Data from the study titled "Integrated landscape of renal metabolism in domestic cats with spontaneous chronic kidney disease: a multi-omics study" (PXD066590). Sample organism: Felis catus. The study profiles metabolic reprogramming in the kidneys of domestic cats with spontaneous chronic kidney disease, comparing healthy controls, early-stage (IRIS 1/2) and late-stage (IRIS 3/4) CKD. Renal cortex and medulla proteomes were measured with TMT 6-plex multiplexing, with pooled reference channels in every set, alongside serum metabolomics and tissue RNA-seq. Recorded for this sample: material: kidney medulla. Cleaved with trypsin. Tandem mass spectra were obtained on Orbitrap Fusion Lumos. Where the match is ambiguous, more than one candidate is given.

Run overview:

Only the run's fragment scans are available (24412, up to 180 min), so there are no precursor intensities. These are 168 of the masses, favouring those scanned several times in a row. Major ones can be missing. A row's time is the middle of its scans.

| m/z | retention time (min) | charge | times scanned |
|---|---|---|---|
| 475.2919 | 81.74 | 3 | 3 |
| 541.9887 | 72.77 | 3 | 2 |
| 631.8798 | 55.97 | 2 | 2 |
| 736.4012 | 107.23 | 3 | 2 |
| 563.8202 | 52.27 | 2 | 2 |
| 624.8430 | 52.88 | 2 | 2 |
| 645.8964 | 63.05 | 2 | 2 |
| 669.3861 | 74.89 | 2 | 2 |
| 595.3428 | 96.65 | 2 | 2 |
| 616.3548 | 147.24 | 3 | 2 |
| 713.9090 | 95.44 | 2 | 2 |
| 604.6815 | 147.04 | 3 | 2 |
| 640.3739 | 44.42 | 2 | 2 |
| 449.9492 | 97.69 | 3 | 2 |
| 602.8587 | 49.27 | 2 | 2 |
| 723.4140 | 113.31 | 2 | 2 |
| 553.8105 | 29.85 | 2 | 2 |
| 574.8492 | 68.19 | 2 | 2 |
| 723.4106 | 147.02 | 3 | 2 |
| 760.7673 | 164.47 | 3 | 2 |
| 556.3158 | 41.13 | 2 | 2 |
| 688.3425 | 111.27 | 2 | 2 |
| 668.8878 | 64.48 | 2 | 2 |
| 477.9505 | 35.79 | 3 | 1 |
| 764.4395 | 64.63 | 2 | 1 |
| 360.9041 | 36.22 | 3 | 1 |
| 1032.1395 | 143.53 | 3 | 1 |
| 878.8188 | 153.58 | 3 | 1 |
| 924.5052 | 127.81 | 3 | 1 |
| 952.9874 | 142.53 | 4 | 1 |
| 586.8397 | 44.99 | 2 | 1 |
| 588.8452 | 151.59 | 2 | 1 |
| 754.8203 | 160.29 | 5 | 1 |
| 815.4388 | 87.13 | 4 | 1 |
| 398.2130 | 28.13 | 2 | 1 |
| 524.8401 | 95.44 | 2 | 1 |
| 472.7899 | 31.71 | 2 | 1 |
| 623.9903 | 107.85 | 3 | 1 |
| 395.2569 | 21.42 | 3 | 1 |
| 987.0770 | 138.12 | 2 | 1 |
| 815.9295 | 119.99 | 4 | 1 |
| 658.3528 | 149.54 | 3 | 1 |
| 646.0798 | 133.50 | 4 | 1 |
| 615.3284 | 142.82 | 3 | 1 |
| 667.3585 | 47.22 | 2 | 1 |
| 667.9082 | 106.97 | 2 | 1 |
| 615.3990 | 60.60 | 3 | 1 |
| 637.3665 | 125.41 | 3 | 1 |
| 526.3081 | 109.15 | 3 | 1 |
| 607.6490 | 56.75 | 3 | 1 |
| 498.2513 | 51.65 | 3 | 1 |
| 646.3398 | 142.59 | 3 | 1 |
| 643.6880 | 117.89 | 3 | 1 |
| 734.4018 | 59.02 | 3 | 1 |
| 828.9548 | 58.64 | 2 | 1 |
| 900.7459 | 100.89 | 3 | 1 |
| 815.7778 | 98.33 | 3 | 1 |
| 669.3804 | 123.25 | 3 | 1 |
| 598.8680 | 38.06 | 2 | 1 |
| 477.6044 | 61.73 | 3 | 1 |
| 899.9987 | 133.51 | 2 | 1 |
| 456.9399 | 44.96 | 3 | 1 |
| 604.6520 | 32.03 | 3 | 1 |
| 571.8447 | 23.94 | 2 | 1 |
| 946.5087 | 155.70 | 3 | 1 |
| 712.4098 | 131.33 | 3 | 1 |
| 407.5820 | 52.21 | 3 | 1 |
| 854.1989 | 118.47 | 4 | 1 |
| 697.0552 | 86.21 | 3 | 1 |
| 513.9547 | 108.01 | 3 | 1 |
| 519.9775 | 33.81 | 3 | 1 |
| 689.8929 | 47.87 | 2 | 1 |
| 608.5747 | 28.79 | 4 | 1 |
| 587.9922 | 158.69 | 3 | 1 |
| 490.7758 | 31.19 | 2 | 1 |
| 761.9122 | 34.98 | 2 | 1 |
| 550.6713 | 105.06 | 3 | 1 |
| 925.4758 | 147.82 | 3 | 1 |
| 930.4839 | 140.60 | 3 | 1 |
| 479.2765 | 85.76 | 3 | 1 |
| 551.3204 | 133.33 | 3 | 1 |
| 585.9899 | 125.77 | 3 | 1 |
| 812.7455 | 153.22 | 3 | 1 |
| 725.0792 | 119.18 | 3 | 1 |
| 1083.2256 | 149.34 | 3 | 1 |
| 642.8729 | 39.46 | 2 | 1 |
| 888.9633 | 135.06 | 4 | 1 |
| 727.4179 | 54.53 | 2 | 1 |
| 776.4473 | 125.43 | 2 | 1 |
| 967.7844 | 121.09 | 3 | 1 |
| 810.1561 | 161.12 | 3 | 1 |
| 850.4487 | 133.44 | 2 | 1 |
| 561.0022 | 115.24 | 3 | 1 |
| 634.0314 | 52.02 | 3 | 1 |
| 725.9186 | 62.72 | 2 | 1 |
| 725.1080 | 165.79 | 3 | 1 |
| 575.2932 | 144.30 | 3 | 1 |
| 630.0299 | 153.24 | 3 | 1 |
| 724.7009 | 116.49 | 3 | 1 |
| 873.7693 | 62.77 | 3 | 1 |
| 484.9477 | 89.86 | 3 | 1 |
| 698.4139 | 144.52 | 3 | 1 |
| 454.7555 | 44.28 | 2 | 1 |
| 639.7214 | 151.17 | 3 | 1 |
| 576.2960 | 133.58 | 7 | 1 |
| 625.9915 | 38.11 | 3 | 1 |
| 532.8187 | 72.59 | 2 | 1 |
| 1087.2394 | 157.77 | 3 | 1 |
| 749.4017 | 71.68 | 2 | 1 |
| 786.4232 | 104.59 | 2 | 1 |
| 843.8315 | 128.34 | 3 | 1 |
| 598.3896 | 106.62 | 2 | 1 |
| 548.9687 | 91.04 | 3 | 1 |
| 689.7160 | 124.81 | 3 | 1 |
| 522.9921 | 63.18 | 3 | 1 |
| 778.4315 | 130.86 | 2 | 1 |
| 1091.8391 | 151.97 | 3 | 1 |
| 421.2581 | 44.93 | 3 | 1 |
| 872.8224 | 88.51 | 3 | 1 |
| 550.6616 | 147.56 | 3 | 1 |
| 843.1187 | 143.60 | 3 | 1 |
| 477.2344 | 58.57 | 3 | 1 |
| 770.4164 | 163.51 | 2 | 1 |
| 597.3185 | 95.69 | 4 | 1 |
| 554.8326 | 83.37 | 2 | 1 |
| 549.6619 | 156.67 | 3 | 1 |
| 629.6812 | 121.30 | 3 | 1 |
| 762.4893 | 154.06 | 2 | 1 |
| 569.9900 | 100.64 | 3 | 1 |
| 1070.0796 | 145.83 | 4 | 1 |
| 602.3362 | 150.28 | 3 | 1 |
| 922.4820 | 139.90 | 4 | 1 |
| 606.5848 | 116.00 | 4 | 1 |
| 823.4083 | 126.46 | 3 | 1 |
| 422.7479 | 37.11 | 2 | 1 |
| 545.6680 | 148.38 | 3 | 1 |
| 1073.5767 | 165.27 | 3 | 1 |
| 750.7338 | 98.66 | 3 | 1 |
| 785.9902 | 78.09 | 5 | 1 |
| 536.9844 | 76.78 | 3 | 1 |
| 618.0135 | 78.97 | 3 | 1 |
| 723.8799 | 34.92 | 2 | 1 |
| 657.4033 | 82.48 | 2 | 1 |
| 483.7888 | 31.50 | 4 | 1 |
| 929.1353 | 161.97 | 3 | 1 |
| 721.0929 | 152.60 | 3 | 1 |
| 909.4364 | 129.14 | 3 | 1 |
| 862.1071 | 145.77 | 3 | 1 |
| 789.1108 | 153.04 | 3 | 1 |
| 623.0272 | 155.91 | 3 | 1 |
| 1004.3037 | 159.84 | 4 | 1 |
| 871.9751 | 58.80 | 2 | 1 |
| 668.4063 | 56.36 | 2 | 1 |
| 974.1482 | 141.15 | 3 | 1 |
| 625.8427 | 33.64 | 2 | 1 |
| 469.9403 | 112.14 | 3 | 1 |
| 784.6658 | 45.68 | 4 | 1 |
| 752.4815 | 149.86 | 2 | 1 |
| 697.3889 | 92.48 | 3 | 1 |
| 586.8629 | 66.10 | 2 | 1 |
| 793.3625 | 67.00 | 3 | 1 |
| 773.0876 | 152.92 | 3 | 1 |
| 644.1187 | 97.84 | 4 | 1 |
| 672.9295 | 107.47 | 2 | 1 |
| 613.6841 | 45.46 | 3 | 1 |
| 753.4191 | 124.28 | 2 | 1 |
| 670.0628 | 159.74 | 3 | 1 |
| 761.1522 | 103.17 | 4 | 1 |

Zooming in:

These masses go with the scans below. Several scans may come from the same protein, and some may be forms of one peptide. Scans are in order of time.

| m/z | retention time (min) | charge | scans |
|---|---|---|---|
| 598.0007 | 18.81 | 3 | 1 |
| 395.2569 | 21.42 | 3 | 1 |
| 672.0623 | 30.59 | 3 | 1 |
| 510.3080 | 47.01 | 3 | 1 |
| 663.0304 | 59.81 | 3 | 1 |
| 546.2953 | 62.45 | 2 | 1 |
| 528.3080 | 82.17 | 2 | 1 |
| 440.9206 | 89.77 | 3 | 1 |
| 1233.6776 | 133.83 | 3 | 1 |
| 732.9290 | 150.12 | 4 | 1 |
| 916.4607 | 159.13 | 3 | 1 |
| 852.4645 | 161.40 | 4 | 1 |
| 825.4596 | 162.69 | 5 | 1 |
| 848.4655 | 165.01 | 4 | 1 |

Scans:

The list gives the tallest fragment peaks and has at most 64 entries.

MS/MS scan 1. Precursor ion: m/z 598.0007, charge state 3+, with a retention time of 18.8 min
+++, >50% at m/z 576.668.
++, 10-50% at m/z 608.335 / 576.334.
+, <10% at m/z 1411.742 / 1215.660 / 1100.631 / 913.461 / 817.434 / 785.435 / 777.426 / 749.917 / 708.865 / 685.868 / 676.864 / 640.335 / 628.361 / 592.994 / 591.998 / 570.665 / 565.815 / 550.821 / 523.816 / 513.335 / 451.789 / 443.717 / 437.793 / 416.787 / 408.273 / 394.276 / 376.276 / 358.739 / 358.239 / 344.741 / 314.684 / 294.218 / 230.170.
Peak labels: 376.276 = y1; 513.335 = y2; 628.361 = y3; 314.684 = y3++; 294.218 = b1++; 358.739 = b2++; 408.273 = b3++; 451.789 = b4++; 640.335 = b7++; 708.865 = b8++; 913.461 = y6-CH4SO; 1100.631 = b6-CH4SO; 1215.660 = b7-CH4SO; 576.668 = precursor-CH4SO+++; 591.998 = precursor-H2O+++; 230.170 = intact tag
Best hit: [TMT6plex]-K[TMT6plex]EVSM[Oxidation]DDHK[TMT6plex] [0.99]

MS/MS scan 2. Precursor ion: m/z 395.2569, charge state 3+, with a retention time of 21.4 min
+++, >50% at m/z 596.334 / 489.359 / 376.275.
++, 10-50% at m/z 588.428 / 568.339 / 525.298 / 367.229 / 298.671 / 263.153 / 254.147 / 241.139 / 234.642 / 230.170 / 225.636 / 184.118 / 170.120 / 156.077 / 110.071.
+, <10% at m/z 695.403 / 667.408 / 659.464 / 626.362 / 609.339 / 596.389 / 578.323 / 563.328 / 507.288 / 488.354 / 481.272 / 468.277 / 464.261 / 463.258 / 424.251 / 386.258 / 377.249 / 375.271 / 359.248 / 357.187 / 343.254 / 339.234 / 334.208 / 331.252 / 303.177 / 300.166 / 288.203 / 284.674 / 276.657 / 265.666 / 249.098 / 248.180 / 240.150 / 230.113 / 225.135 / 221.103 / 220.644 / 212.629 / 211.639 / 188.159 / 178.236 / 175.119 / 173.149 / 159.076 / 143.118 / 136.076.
Peak labels: 376.275 = y1; 489.359 = y2; 588.428 = y3; 659.464 = y4; 367.229 = b1; 184.118 = b1++; 468.277 = b2; 234.642 = b2++; 525.298 = b3; 263.153 = b3++; 596.334 = b4; 298.671 = b4++; 695.403 = b5; 359.248 = y1-NH3; 225.636 = b2-H2O++; 507.288 = b3-H2O; 254.147 = b3-H2O++; 578.323 = b4-H2O; 339.234 = a1; 568.339 = a4; 667.408 = a5; 159.076 = int(TG); 230.113 = int(TGA); 110.071 = Imm-H; 230.170 = intact tag
Best hit: [TMT6plex]-HTGAVLK[TMT6plex] [0.99]

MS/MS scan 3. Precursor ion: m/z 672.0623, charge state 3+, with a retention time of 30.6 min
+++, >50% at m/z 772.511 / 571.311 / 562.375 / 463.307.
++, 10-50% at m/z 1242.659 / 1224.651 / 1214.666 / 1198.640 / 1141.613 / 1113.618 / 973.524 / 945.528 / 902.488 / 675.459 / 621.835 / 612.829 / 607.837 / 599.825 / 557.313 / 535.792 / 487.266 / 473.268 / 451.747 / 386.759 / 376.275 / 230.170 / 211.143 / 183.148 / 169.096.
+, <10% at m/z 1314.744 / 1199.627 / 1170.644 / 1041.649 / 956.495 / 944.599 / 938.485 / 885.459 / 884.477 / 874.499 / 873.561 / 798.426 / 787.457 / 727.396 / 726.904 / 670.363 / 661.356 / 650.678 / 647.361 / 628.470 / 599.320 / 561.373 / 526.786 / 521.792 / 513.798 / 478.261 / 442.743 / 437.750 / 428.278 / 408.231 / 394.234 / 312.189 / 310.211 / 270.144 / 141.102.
Peak labels: 376.275 = y1; 463.307 = y2; 562.375 = y3; 675.459 = y4; 772.511 = y5; 386.759 = y5++; 873.561 = y6; 944.599 = y7; 1041.649 = y8; 408.231 = b5++; 902.488 = b6; 451.747 = b6++; 973.524 = b7; 487.266 = b7++; 535.792 = b8++; 1141.613 = b9; 571.311 = b9++; 1242.659 = b10; 621.835 = b10++; 670.363 = b11++; 726.904 = b12++; 428.278 = y6-H2O++; 727.396 = b4-NH3; 798.426 = b5-NH3; 884.477 = b6-H2O; 885.459 = b6-NH3; 442.743 = b6-H2O++; 956.495 = b7-NH3; 478.261 = b7-H2O++; 526.786 = b8-H2O++; 1224.651 = b10-H2O; 612.829 = b10-H2O++; 661.356 = b11-H2O++; 945.528 = a7; 1113.618 = a9; 1214.666 = a10; 141.102 = int(AP-CO); 169.096 = int(AP); 183.148 = int(PL-CO); 211.143 = int(PL); 270.144 = int(PAT); 310.211 = int(PLV); 312.189 = int(TPL); 230.170 = intact tag
Best hit: [TMT6plex]-REQTASAPATPLVSK[TMT6plex] [0.99]

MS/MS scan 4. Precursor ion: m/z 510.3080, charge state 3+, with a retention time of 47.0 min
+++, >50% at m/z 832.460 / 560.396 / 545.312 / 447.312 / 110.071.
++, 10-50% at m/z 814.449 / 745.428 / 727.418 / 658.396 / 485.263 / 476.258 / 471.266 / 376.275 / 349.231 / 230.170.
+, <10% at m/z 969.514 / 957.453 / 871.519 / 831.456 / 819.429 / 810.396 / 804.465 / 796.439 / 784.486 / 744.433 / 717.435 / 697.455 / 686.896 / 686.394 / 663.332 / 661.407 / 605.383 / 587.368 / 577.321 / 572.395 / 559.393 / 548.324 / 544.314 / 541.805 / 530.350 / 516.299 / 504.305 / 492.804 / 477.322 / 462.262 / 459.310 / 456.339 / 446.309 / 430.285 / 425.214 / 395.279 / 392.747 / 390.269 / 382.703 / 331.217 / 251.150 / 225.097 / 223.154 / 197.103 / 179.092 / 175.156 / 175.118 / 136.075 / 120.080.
Peak labels: 376.275 = y1; 447.312 = y2; 560.396 = y3; 697.455 = y4; 349.231 = y4++; 784.486 = y5; 392.747 = y5++; 871.519 = y6; 492.804 = y7++; 331.217 = b1; 430.285 = b2; 545.312 = b3; 658.396 = b4; 745.428 = b5; 832.460 = b6; 969.514 = b7; 485.263 = b7++; 541.805 = b8++; 577.321 = b9++; 727.418 = b5-H2O; 814.449 = b6-H2O; 476.258 = b7-H2O++; 717.435 = a5; 804.465 = a6; 504.305 = precursor-H2O+++; 197.103 = int(SH-CO); 223.154 = int(HL-CO); 225.097 = int(SH); 251.150 = int(HL); 425.214 = int(LSSH); 110.071 = Imm-H; 230.170 = intact tag
Best hit: [TMT6plex]-TVDLSSHLAK[TMT6plex] [0.99]

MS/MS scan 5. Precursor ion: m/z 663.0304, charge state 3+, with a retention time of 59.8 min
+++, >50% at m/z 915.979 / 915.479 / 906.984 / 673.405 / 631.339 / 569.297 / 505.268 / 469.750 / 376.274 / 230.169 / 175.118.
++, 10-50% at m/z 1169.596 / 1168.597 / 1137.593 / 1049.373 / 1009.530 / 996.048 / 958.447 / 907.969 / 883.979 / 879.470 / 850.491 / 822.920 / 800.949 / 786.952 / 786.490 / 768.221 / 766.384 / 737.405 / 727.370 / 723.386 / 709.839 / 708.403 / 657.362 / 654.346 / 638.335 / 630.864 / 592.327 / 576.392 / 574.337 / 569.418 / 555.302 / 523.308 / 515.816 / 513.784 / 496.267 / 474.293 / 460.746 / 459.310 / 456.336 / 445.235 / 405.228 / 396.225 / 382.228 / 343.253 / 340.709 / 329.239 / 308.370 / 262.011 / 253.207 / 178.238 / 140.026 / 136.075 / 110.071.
Peak labels: 376.274 = y1; 523.308 = y2; 638.335 = y3; 737.405 = y4; 850.491 = y5; 822.920 = y12++; 343.253 = b1; 474.293 = b2; 708.403 = b4; 405.228 = b5++; 469.750 = b6++; 1009.530 = b7; 505.268 = b7++; 1137.593 = b8; 569.297 = b8++; 459.310 = y2-CH4SO; 574.337 = y3-CH4SO; 673.405 = y4-CH4SO; 786.490 = y5-CH4SO; 631.339 = y9-H2O++; 396.225 = b5-H2O++; 460.746 = b6-H2O++; 496.267 = b7-H2O++; 110.071 = Imm-H; 230.169 = intact tag
Best hit: [TMT6plex]-IMPHTEAQIVDM[Oxidation]K[TMT6plex] [0.99]

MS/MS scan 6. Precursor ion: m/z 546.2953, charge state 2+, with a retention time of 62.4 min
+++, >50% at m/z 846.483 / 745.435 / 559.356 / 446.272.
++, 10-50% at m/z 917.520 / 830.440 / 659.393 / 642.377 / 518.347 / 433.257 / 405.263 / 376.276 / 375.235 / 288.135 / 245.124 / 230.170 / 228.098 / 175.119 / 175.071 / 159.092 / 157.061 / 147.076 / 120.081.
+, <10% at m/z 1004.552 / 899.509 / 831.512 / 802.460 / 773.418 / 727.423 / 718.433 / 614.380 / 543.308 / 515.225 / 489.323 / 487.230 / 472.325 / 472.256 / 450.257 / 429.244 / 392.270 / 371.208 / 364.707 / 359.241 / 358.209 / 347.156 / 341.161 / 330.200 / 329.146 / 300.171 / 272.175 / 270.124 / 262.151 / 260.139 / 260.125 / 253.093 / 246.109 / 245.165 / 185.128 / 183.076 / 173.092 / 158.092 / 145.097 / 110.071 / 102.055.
Peak labels: 175.119 = y1; 262.151 = y2; 375.235 = y3; 446.272 = y4; 559.356 = y5; 745.435 = y6; 846.483 = y7; 917.520 = y8; 1004.552 = y9; 175.071 = b2; 246.109 = b3; 347.156 = b4; 830.440 = b8; 158.092 = y1-NH3; 245.124 = y2-NH3; 358.209 = y3-NH3; 429.244 = y4-NH3; 727.423 = y6-H2O; 364.707 = y6-NH3++; 899.509 = y8-H2O; 450.257 = y8-H2O++; 157.061 = b2-H2O; 228.098 = b3-H2O; 329.146 = b4-H2O; 515.225 = b5-H2O; 147.076 = a2; 145.097 = int(AT-CO); 173.092 = int(AT); 185.128 = int(LA); 260.125 = int(SAT); 260.139 = int(TW-CO); 270.124 = int(TW-H2O); 272.175 = int(WL-CO); 288.135 = int(TW); 300.171 = int(WL); 371.208 = int(WLA); 472.256 = int(ATWL); 159.092 = Imm-W
Best hit: SSATWLALSR [0.99]

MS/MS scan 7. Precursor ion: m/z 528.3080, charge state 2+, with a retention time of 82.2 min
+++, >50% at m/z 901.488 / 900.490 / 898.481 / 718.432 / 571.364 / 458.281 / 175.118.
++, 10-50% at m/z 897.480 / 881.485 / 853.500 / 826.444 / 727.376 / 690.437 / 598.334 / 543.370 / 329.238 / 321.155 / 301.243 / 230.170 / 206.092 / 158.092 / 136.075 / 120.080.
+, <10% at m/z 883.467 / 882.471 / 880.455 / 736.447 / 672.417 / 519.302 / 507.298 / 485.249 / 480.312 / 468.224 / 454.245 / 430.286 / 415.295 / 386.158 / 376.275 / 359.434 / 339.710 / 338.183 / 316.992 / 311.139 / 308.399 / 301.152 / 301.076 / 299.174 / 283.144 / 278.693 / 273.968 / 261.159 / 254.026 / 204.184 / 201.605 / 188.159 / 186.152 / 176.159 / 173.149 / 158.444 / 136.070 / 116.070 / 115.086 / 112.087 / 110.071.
Peak labels: none made
Best hit: not identified

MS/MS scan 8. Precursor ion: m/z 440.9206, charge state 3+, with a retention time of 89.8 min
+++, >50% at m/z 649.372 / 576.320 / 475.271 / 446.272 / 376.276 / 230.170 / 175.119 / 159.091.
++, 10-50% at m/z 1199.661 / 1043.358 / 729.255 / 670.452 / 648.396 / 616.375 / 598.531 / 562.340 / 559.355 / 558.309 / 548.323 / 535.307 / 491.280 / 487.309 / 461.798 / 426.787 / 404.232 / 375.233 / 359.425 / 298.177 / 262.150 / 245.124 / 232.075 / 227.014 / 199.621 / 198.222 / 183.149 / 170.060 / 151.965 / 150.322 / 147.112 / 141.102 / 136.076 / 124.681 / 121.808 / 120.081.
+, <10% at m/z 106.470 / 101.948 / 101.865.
Compared with scan 6, this peptide measures about 229.16 Da heavier. The peaks in common include scan 6's y1, y2, y3, y4 and y5. Moved by the same mass: scan 6's b2 to 404.232, b3 to 475.271, b4 to 576.320.
Peak labels: 175.119 = y1; 262.150 = y2; 375.233 = y3; 446.272 = y4; 559.355 = y5; 404.232 = b2; 475.271 = b3; 576.320 = b4; 245.124 = y2-NH3; 558.309 = b4-H2O; 548.323 = a4; 159.091 = Imm-W; 230.170 = intact tag
Best hit: [TMT6plex]-SSATWLALSR [0.99]

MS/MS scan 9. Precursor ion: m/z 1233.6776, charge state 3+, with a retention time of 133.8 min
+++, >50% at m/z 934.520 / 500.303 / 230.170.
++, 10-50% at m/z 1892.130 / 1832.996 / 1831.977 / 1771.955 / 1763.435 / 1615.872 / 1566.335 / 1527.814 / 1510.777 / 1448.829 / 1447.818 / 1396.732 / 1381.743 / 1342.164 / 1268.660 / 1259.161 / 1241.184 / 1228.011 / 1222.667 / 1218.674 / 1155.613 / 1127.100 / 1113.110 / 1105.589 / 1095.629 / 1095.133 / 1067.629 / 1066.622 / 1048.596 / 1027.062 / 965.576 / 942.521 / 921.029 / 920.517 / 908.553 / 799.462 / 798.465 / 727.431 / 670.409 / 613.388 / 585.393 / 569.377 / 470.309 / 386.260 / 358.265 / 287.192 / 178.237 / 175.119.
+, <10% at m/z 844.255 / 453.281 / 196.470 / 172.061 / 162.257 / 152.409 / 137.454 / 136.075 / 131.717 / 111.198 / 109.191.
Peak labels: 175.119 = y1; 470.309 = y4; 569.377 = y5; 908.553 = y8; 965.576 = y9; 1066.622 = y10; 1447.818 = y14; 1831.977 = y18; 1095.133 = y19++; 1241.184 = y21++; 287.192 = b1; 386.260 = b2; 500.303 = b3; 613.388 = b4; 670.409 = b5; 727.431 = b6; 798.465 = b7; 942.521 = b9; 1105.589 = b10; 1218.674 = b11; 1381.743 = b12; 1510.777 = b13; 934.520 = b14++; 453.281 = y4-NH3; 1259.161 = b21-NH3++; 358.265 = a2; 585.393 = a4; 1228.011 = precursor-NH3+++; 136.075 = Imm-Y; 230.170 = intact tag; 1067.629 = y10 isotope; 1095.629 = y19++ isotope; 1448.829 = y14 isotope
Best hit: [TMT6plex]-GVNIGGAGSYIYEK[TMT6plex]PSAEGPQVTGPIEVPVVR [0.99]

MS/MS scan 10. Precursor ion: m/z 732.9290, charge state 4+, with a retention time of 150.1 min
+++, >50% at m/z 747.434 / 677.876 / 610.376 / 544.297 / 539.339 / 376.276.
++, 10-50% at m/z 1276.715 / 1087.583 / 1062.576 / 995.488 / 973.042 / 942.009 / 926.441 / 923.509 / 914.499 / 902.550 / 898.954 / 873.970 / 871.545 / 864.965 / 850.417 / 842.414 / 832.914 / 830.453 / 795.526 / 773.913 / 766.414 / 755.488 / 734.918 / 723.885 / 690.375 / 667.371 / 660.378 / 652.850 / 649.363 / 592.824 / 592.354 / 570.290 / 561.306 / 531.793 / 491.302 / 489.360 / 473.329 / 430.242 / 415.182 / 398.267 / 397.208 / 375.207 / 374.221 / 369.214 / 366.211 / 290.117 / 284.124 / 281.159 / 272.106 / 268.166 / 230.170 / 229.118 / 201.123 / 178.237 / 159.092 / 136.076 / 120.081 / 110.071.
Peak labels: 376.276 = y1; 489.360 = y2; 871.545 = y6; 652.850 = b7++; 773.913 = b9++; 830.453 = b10++; 873.970 = b11++; 923.509 = b12++; 973.042 = b13++; 864.965 = b11-H2O++; 914.499 = b12-H2O++; 268.166 = int(LPG); 230.170 = intact tag
Best hit: [TMT6plex]-ENMIDK[TMT6plex]DIELSVVLPGDIIK[TMT6plex] [0.90]

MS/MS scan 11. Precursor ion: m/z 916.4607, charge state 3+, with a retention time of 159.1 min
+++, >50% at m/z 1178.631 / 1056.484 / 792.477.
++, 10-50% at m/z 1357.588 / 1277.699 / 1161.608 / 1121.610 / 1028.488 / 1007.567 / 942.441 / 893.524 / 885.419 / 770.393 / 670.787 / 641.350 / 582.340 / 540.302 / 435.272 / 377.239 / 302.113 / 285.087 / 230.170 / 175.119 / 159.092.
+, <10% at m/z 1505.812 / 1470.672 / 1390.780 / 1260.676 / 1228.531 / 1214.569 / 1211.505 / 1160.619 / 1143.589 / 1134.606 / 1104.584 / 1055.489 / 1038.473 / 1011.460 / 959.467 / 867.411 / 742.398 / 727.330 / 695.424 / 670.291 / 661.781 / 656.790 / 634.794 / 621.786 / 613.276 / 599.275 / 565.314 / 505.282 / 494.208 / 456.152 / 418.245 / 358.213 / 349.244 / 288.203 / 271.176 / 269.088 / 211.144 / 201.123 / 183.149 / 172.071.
Peak labels: 175.119 = y1; 288.203 = y2; 435.272 = y3; 582.340 = y4; 695.424 = y5; 792.477 = y6; 893.524 = y7; 1007.567 = y8; 1121.610 = y9; 1178.631 = y10; 1277.699 = y11; 1390.780 = y12; 1505.812 = y13; 377.239 = b1; 540.302 = b2; 641.350 = b3; 770.393 = b4; 885.419 = b5; 942.441 = b6; 1056.484 = b7; 1357.588 = b9; 1470.672 = b10; 271.176 = y2-NH3; 418.245 = y3-NH3; 565.314 = y4-NH3; 1104.584 = y9-NH3; 1160.619 = y10-H2O; 1161.608 = y10-NH3; 1260.676 = y11-NH3; 867.411 = b5-H2O; 1038.473 = b7-H2O; 349.244 = a1; 742.398 = a4; 1028.488 = a7; 172.071 = int(GN); 183.149 = int(PI-CO); 211.144 = int(PI); 302.113 = int(WD); 358.213 = int(PIF); 505.282 = int(PIFF); 159.092 = Imm-W; 230.170 = intact tag
Best hit: [TMT6plex]-FYTEDGNWDLVGNNTPIFFIR [0.99]

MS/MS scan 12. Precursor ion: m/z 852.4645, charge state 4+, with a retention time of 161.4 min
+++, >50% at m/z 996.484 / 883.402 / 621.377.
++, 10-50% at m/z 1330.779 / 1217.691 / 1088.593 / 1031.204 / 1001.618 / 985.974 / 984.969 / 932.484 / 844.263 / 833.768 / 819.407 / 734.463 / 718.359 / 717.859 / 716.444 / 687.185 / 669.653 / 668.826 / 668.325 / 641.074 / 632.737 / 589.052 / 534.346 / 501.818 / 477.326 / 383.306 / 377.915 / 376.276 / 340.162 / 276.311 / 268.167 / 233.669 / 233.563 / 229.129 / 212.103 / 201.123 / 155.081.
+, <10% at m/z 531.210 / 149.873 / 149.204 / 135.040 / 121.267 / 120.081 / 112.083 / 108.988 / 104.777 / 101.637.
Peak labels: 376.276 = y1; 477.326 = y2; 534.346 = y3; 621.377 = y4; 734.463 = y5; 1001.618 = y8; 1217.691 = y10; 1330.779 = y11; 883.402 = b5; 996.484 = b6; 716.444 = y5-H2O; 819.407 = b5-CH4SO; 932.484 = b6-CH4SO; 155.081 = int(PG); 201.123 = int(SI); 212.103 = int(PN); 268.167 = int(PGI); 340.162 = int(PNQ); 120.081 = Imm-F
Best hit: [TMT6plex]-FM[Oxidation]C[Carbamidomethyl]AQLPNQVLESISIIDTPGILSGTK[TMT6plex] [0.90]

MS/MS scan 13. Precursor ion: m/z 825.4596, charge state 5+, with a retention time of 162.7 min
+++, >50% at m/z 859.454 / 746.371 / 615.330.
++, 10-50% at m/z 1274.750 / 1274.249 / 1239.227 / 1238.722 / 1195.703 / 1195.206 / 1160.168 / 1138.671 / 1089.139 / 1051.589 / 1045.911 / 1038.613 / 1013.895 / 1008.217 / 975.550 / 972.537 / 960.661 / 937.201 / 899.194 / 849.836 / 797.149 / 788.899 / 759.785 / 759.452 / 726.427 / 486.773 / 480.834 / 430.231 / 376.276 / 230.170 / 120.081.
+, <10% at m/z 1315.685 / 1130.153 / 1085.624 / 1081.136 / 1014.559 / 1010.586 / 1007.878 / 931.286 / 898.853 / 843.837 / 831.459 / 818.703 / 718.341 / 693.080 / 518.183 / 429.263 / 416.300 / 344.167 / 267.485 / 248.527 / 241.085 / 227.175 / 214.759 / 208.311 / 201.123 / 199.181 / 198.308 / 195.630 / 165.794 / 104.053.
Peak labels: 376.276 = y1; 960.661 = y4; 480.834 = y4++; 1038.613 = y14++; 1089.139 = y15++; 726.427 = y15+++; 1138.671 = y16++; 759.452 = y16+++; 1195.206 = y17++; 797.149 = y17+++; 1238.722 = y18++; 1274.249 = y19++; 849.836 = y19+++; 898.853 = y20+++; 429.263 = b2; 615.330 = b4; 746.371 = b5; 859.454 = b6; 972.537 = b7; 1085.624 = b8; 1315.685 = b10; 1130.153 = y16-NH3++; 831.459 = a6; 199.181 = int(IL-CO); 201.123 = int(SI); 227.175 = int(IL); 104.053 = Imm-M; 120.081 = Imm-F; 230.170 = intact tag; 759.785 = y16+++ isotope; 1195.703 = y17++ isotope; 1239.227 = y18++ isotope; 1274.750 = y19++ isotope
Best hit: [TMT6plex]-QAADMILLDDNFASIVTGVEEGRLIFDNLK[TMT6plex]K[TMT6plex] [0.99]

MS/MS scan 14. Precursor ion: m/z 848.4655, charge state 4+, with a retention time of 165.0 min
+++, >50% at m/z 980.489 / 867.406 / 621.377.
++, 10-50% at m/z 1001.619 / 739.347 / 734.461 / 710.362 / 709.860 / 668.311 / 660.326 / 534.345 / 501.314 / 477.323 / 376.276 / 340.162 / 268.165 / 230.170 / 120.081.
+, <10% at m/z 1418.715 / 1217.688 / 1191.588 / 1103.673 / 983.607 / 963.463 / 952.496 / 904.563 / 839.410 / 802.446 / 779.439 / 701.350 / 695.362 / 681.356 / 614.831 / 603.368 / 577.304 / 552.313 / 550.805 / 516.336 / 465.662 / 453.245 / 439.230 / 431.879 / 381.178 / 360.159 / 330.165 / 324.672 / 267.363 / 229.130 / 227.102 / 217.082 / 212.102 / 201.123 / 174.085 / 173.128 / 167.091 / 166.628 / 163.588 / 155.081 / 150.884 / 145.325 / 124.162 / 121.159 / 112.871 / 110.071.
Against scan 12, this peptide measures about 16.00 Da lighter. The peaks in common include scan 12's y1, y2, y3, y4, y5, y8 and y10. Moved by the same mass: that scan's b5 to 867.406, b6 to 980.489.
Peak labels: 376.276 = y1; 477.323 = y2; 534.345 = y3; 621.377 = y4; 734.461 = y5; 904.563 = y7; 1001.619 = y8; 501.314 = y8++; 1217.688 = y10; 668.311 = b3; 739.347 = b4; 867.406 = b5; 980.489 = b6; 1191.588 = b8; 1418.715 = b10; 516.336 = y3-H2O; 603.368 = y4-H2O; 983.607 = y8-H2O; 963.463 = b6-NH3; 839.410 = a5; 952.496 = a6; 155.081 = int(PG); 173.128 = int(SI-CO); 201.123 = int(SI); 212.102 = int(PN); 217.082 = int(ES); 268.165 = int(PGI); 330.165 = int(LES); 340.162 = int(PNQ); 439.230 = int(PNQV); 453.245 = int(QLPN); 552.313 = int(PNQVL); 681.356 = int(PNQVLE); 120.081 = Imm-F; 230.170 = intact tag
Best hit: [TMT6plex]-FMC[Carbamidomethyl]AQLPNQVLESISIIDTPGILSGTK[TMT6plex] [0.99]

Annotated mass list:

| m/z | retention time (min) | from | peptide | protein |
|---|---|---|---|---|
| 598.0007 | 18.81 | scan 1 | [TMT6plex]-K[TMT6plex]EVSM[Oxidation]DDHK[TMT6plex] | ATP1A1 |
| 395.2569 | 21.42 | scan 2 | [TMT6plex]-HTGAVLK[TMT6plex] | RPN1 |
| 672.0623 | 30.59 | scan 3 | [TMT6plex]-REQTASAPATPLVSK[TMT6plex] | COBLL1 |
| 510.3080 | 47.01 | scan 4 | [TMT6plex]-TVDLSSHLAK[TMT6plex] | RPN1 |
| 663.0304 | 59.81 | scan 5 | [TMT6plex]-IMPHTEAQIVDM[Oxidation]K[TMT6plex] | ACSF2 |
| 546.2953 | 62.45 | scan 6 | SSATWLALSR | ATP1A1 |
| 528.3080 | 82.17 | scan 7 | unknown | - |
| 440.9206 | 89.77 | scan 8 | [TMT6plex]-SSATWLALSR | ATP1A1 |
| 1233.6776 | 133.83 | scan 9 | [TMT6plex]-GVNIGGAGSYIYEK[TMT6plex]PSAEGPQVTGPIEVPVVR | CRIP2 |
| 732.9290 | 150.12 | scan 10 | [TMT6plex]-ENMIDK[TMT6plex]DIELSVVLPGDIIK[TMT6plex] | COBLL1 |
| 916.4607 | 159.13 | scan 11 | [TMT6plex]-FYTEDGNWDLVGNNTPIFFIR | CAT |
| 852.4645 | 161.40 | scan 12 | [TMT6plex]-FM[Oxidation]C[Carbamidomethyl]AQLPNQVLESISIIDTPGILSGTK[TMT6plex] | EHD2 |
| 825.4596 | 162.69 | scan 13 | [TMT6plex]-QAADMILLDDNFASIVTGVEEGRLIFDNLK[TMT6plex]K[TMT6plex] | ATP1A1 |
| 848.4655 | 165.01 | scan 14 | [TMT6plex]-FMC[Carbamidomethyl]AQLPNQVLESISIIDTPGILSGTK[TMT6plex] | EHD2 |

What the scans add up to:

- Scans 1, 6, 8 and 13: 3 peptides of Sodium/potassium-transporting ATPase subunit alpha (ATP1A1, A0ABI8A2Q4). These scans cover residues 67-75, 444-453 and 774-804 of its 1075 residues.
- Scans 2 and 4: 2 peptides of Dolichyl-diphosphooligosaccharide--protein glycosyltransferase subunit 1 (RPN1, A0ABI7X082). These scans cover residues 39-48 and 252-258 of its 607 residues.
- Scans 3 and 10: 2 peptides of Cordon-bleu ubiquitin-like domain-containing protein (COBLL1, A0ABI7ZJ39). These scans cover residues 80-99 and 280-294 of its 1197 residues.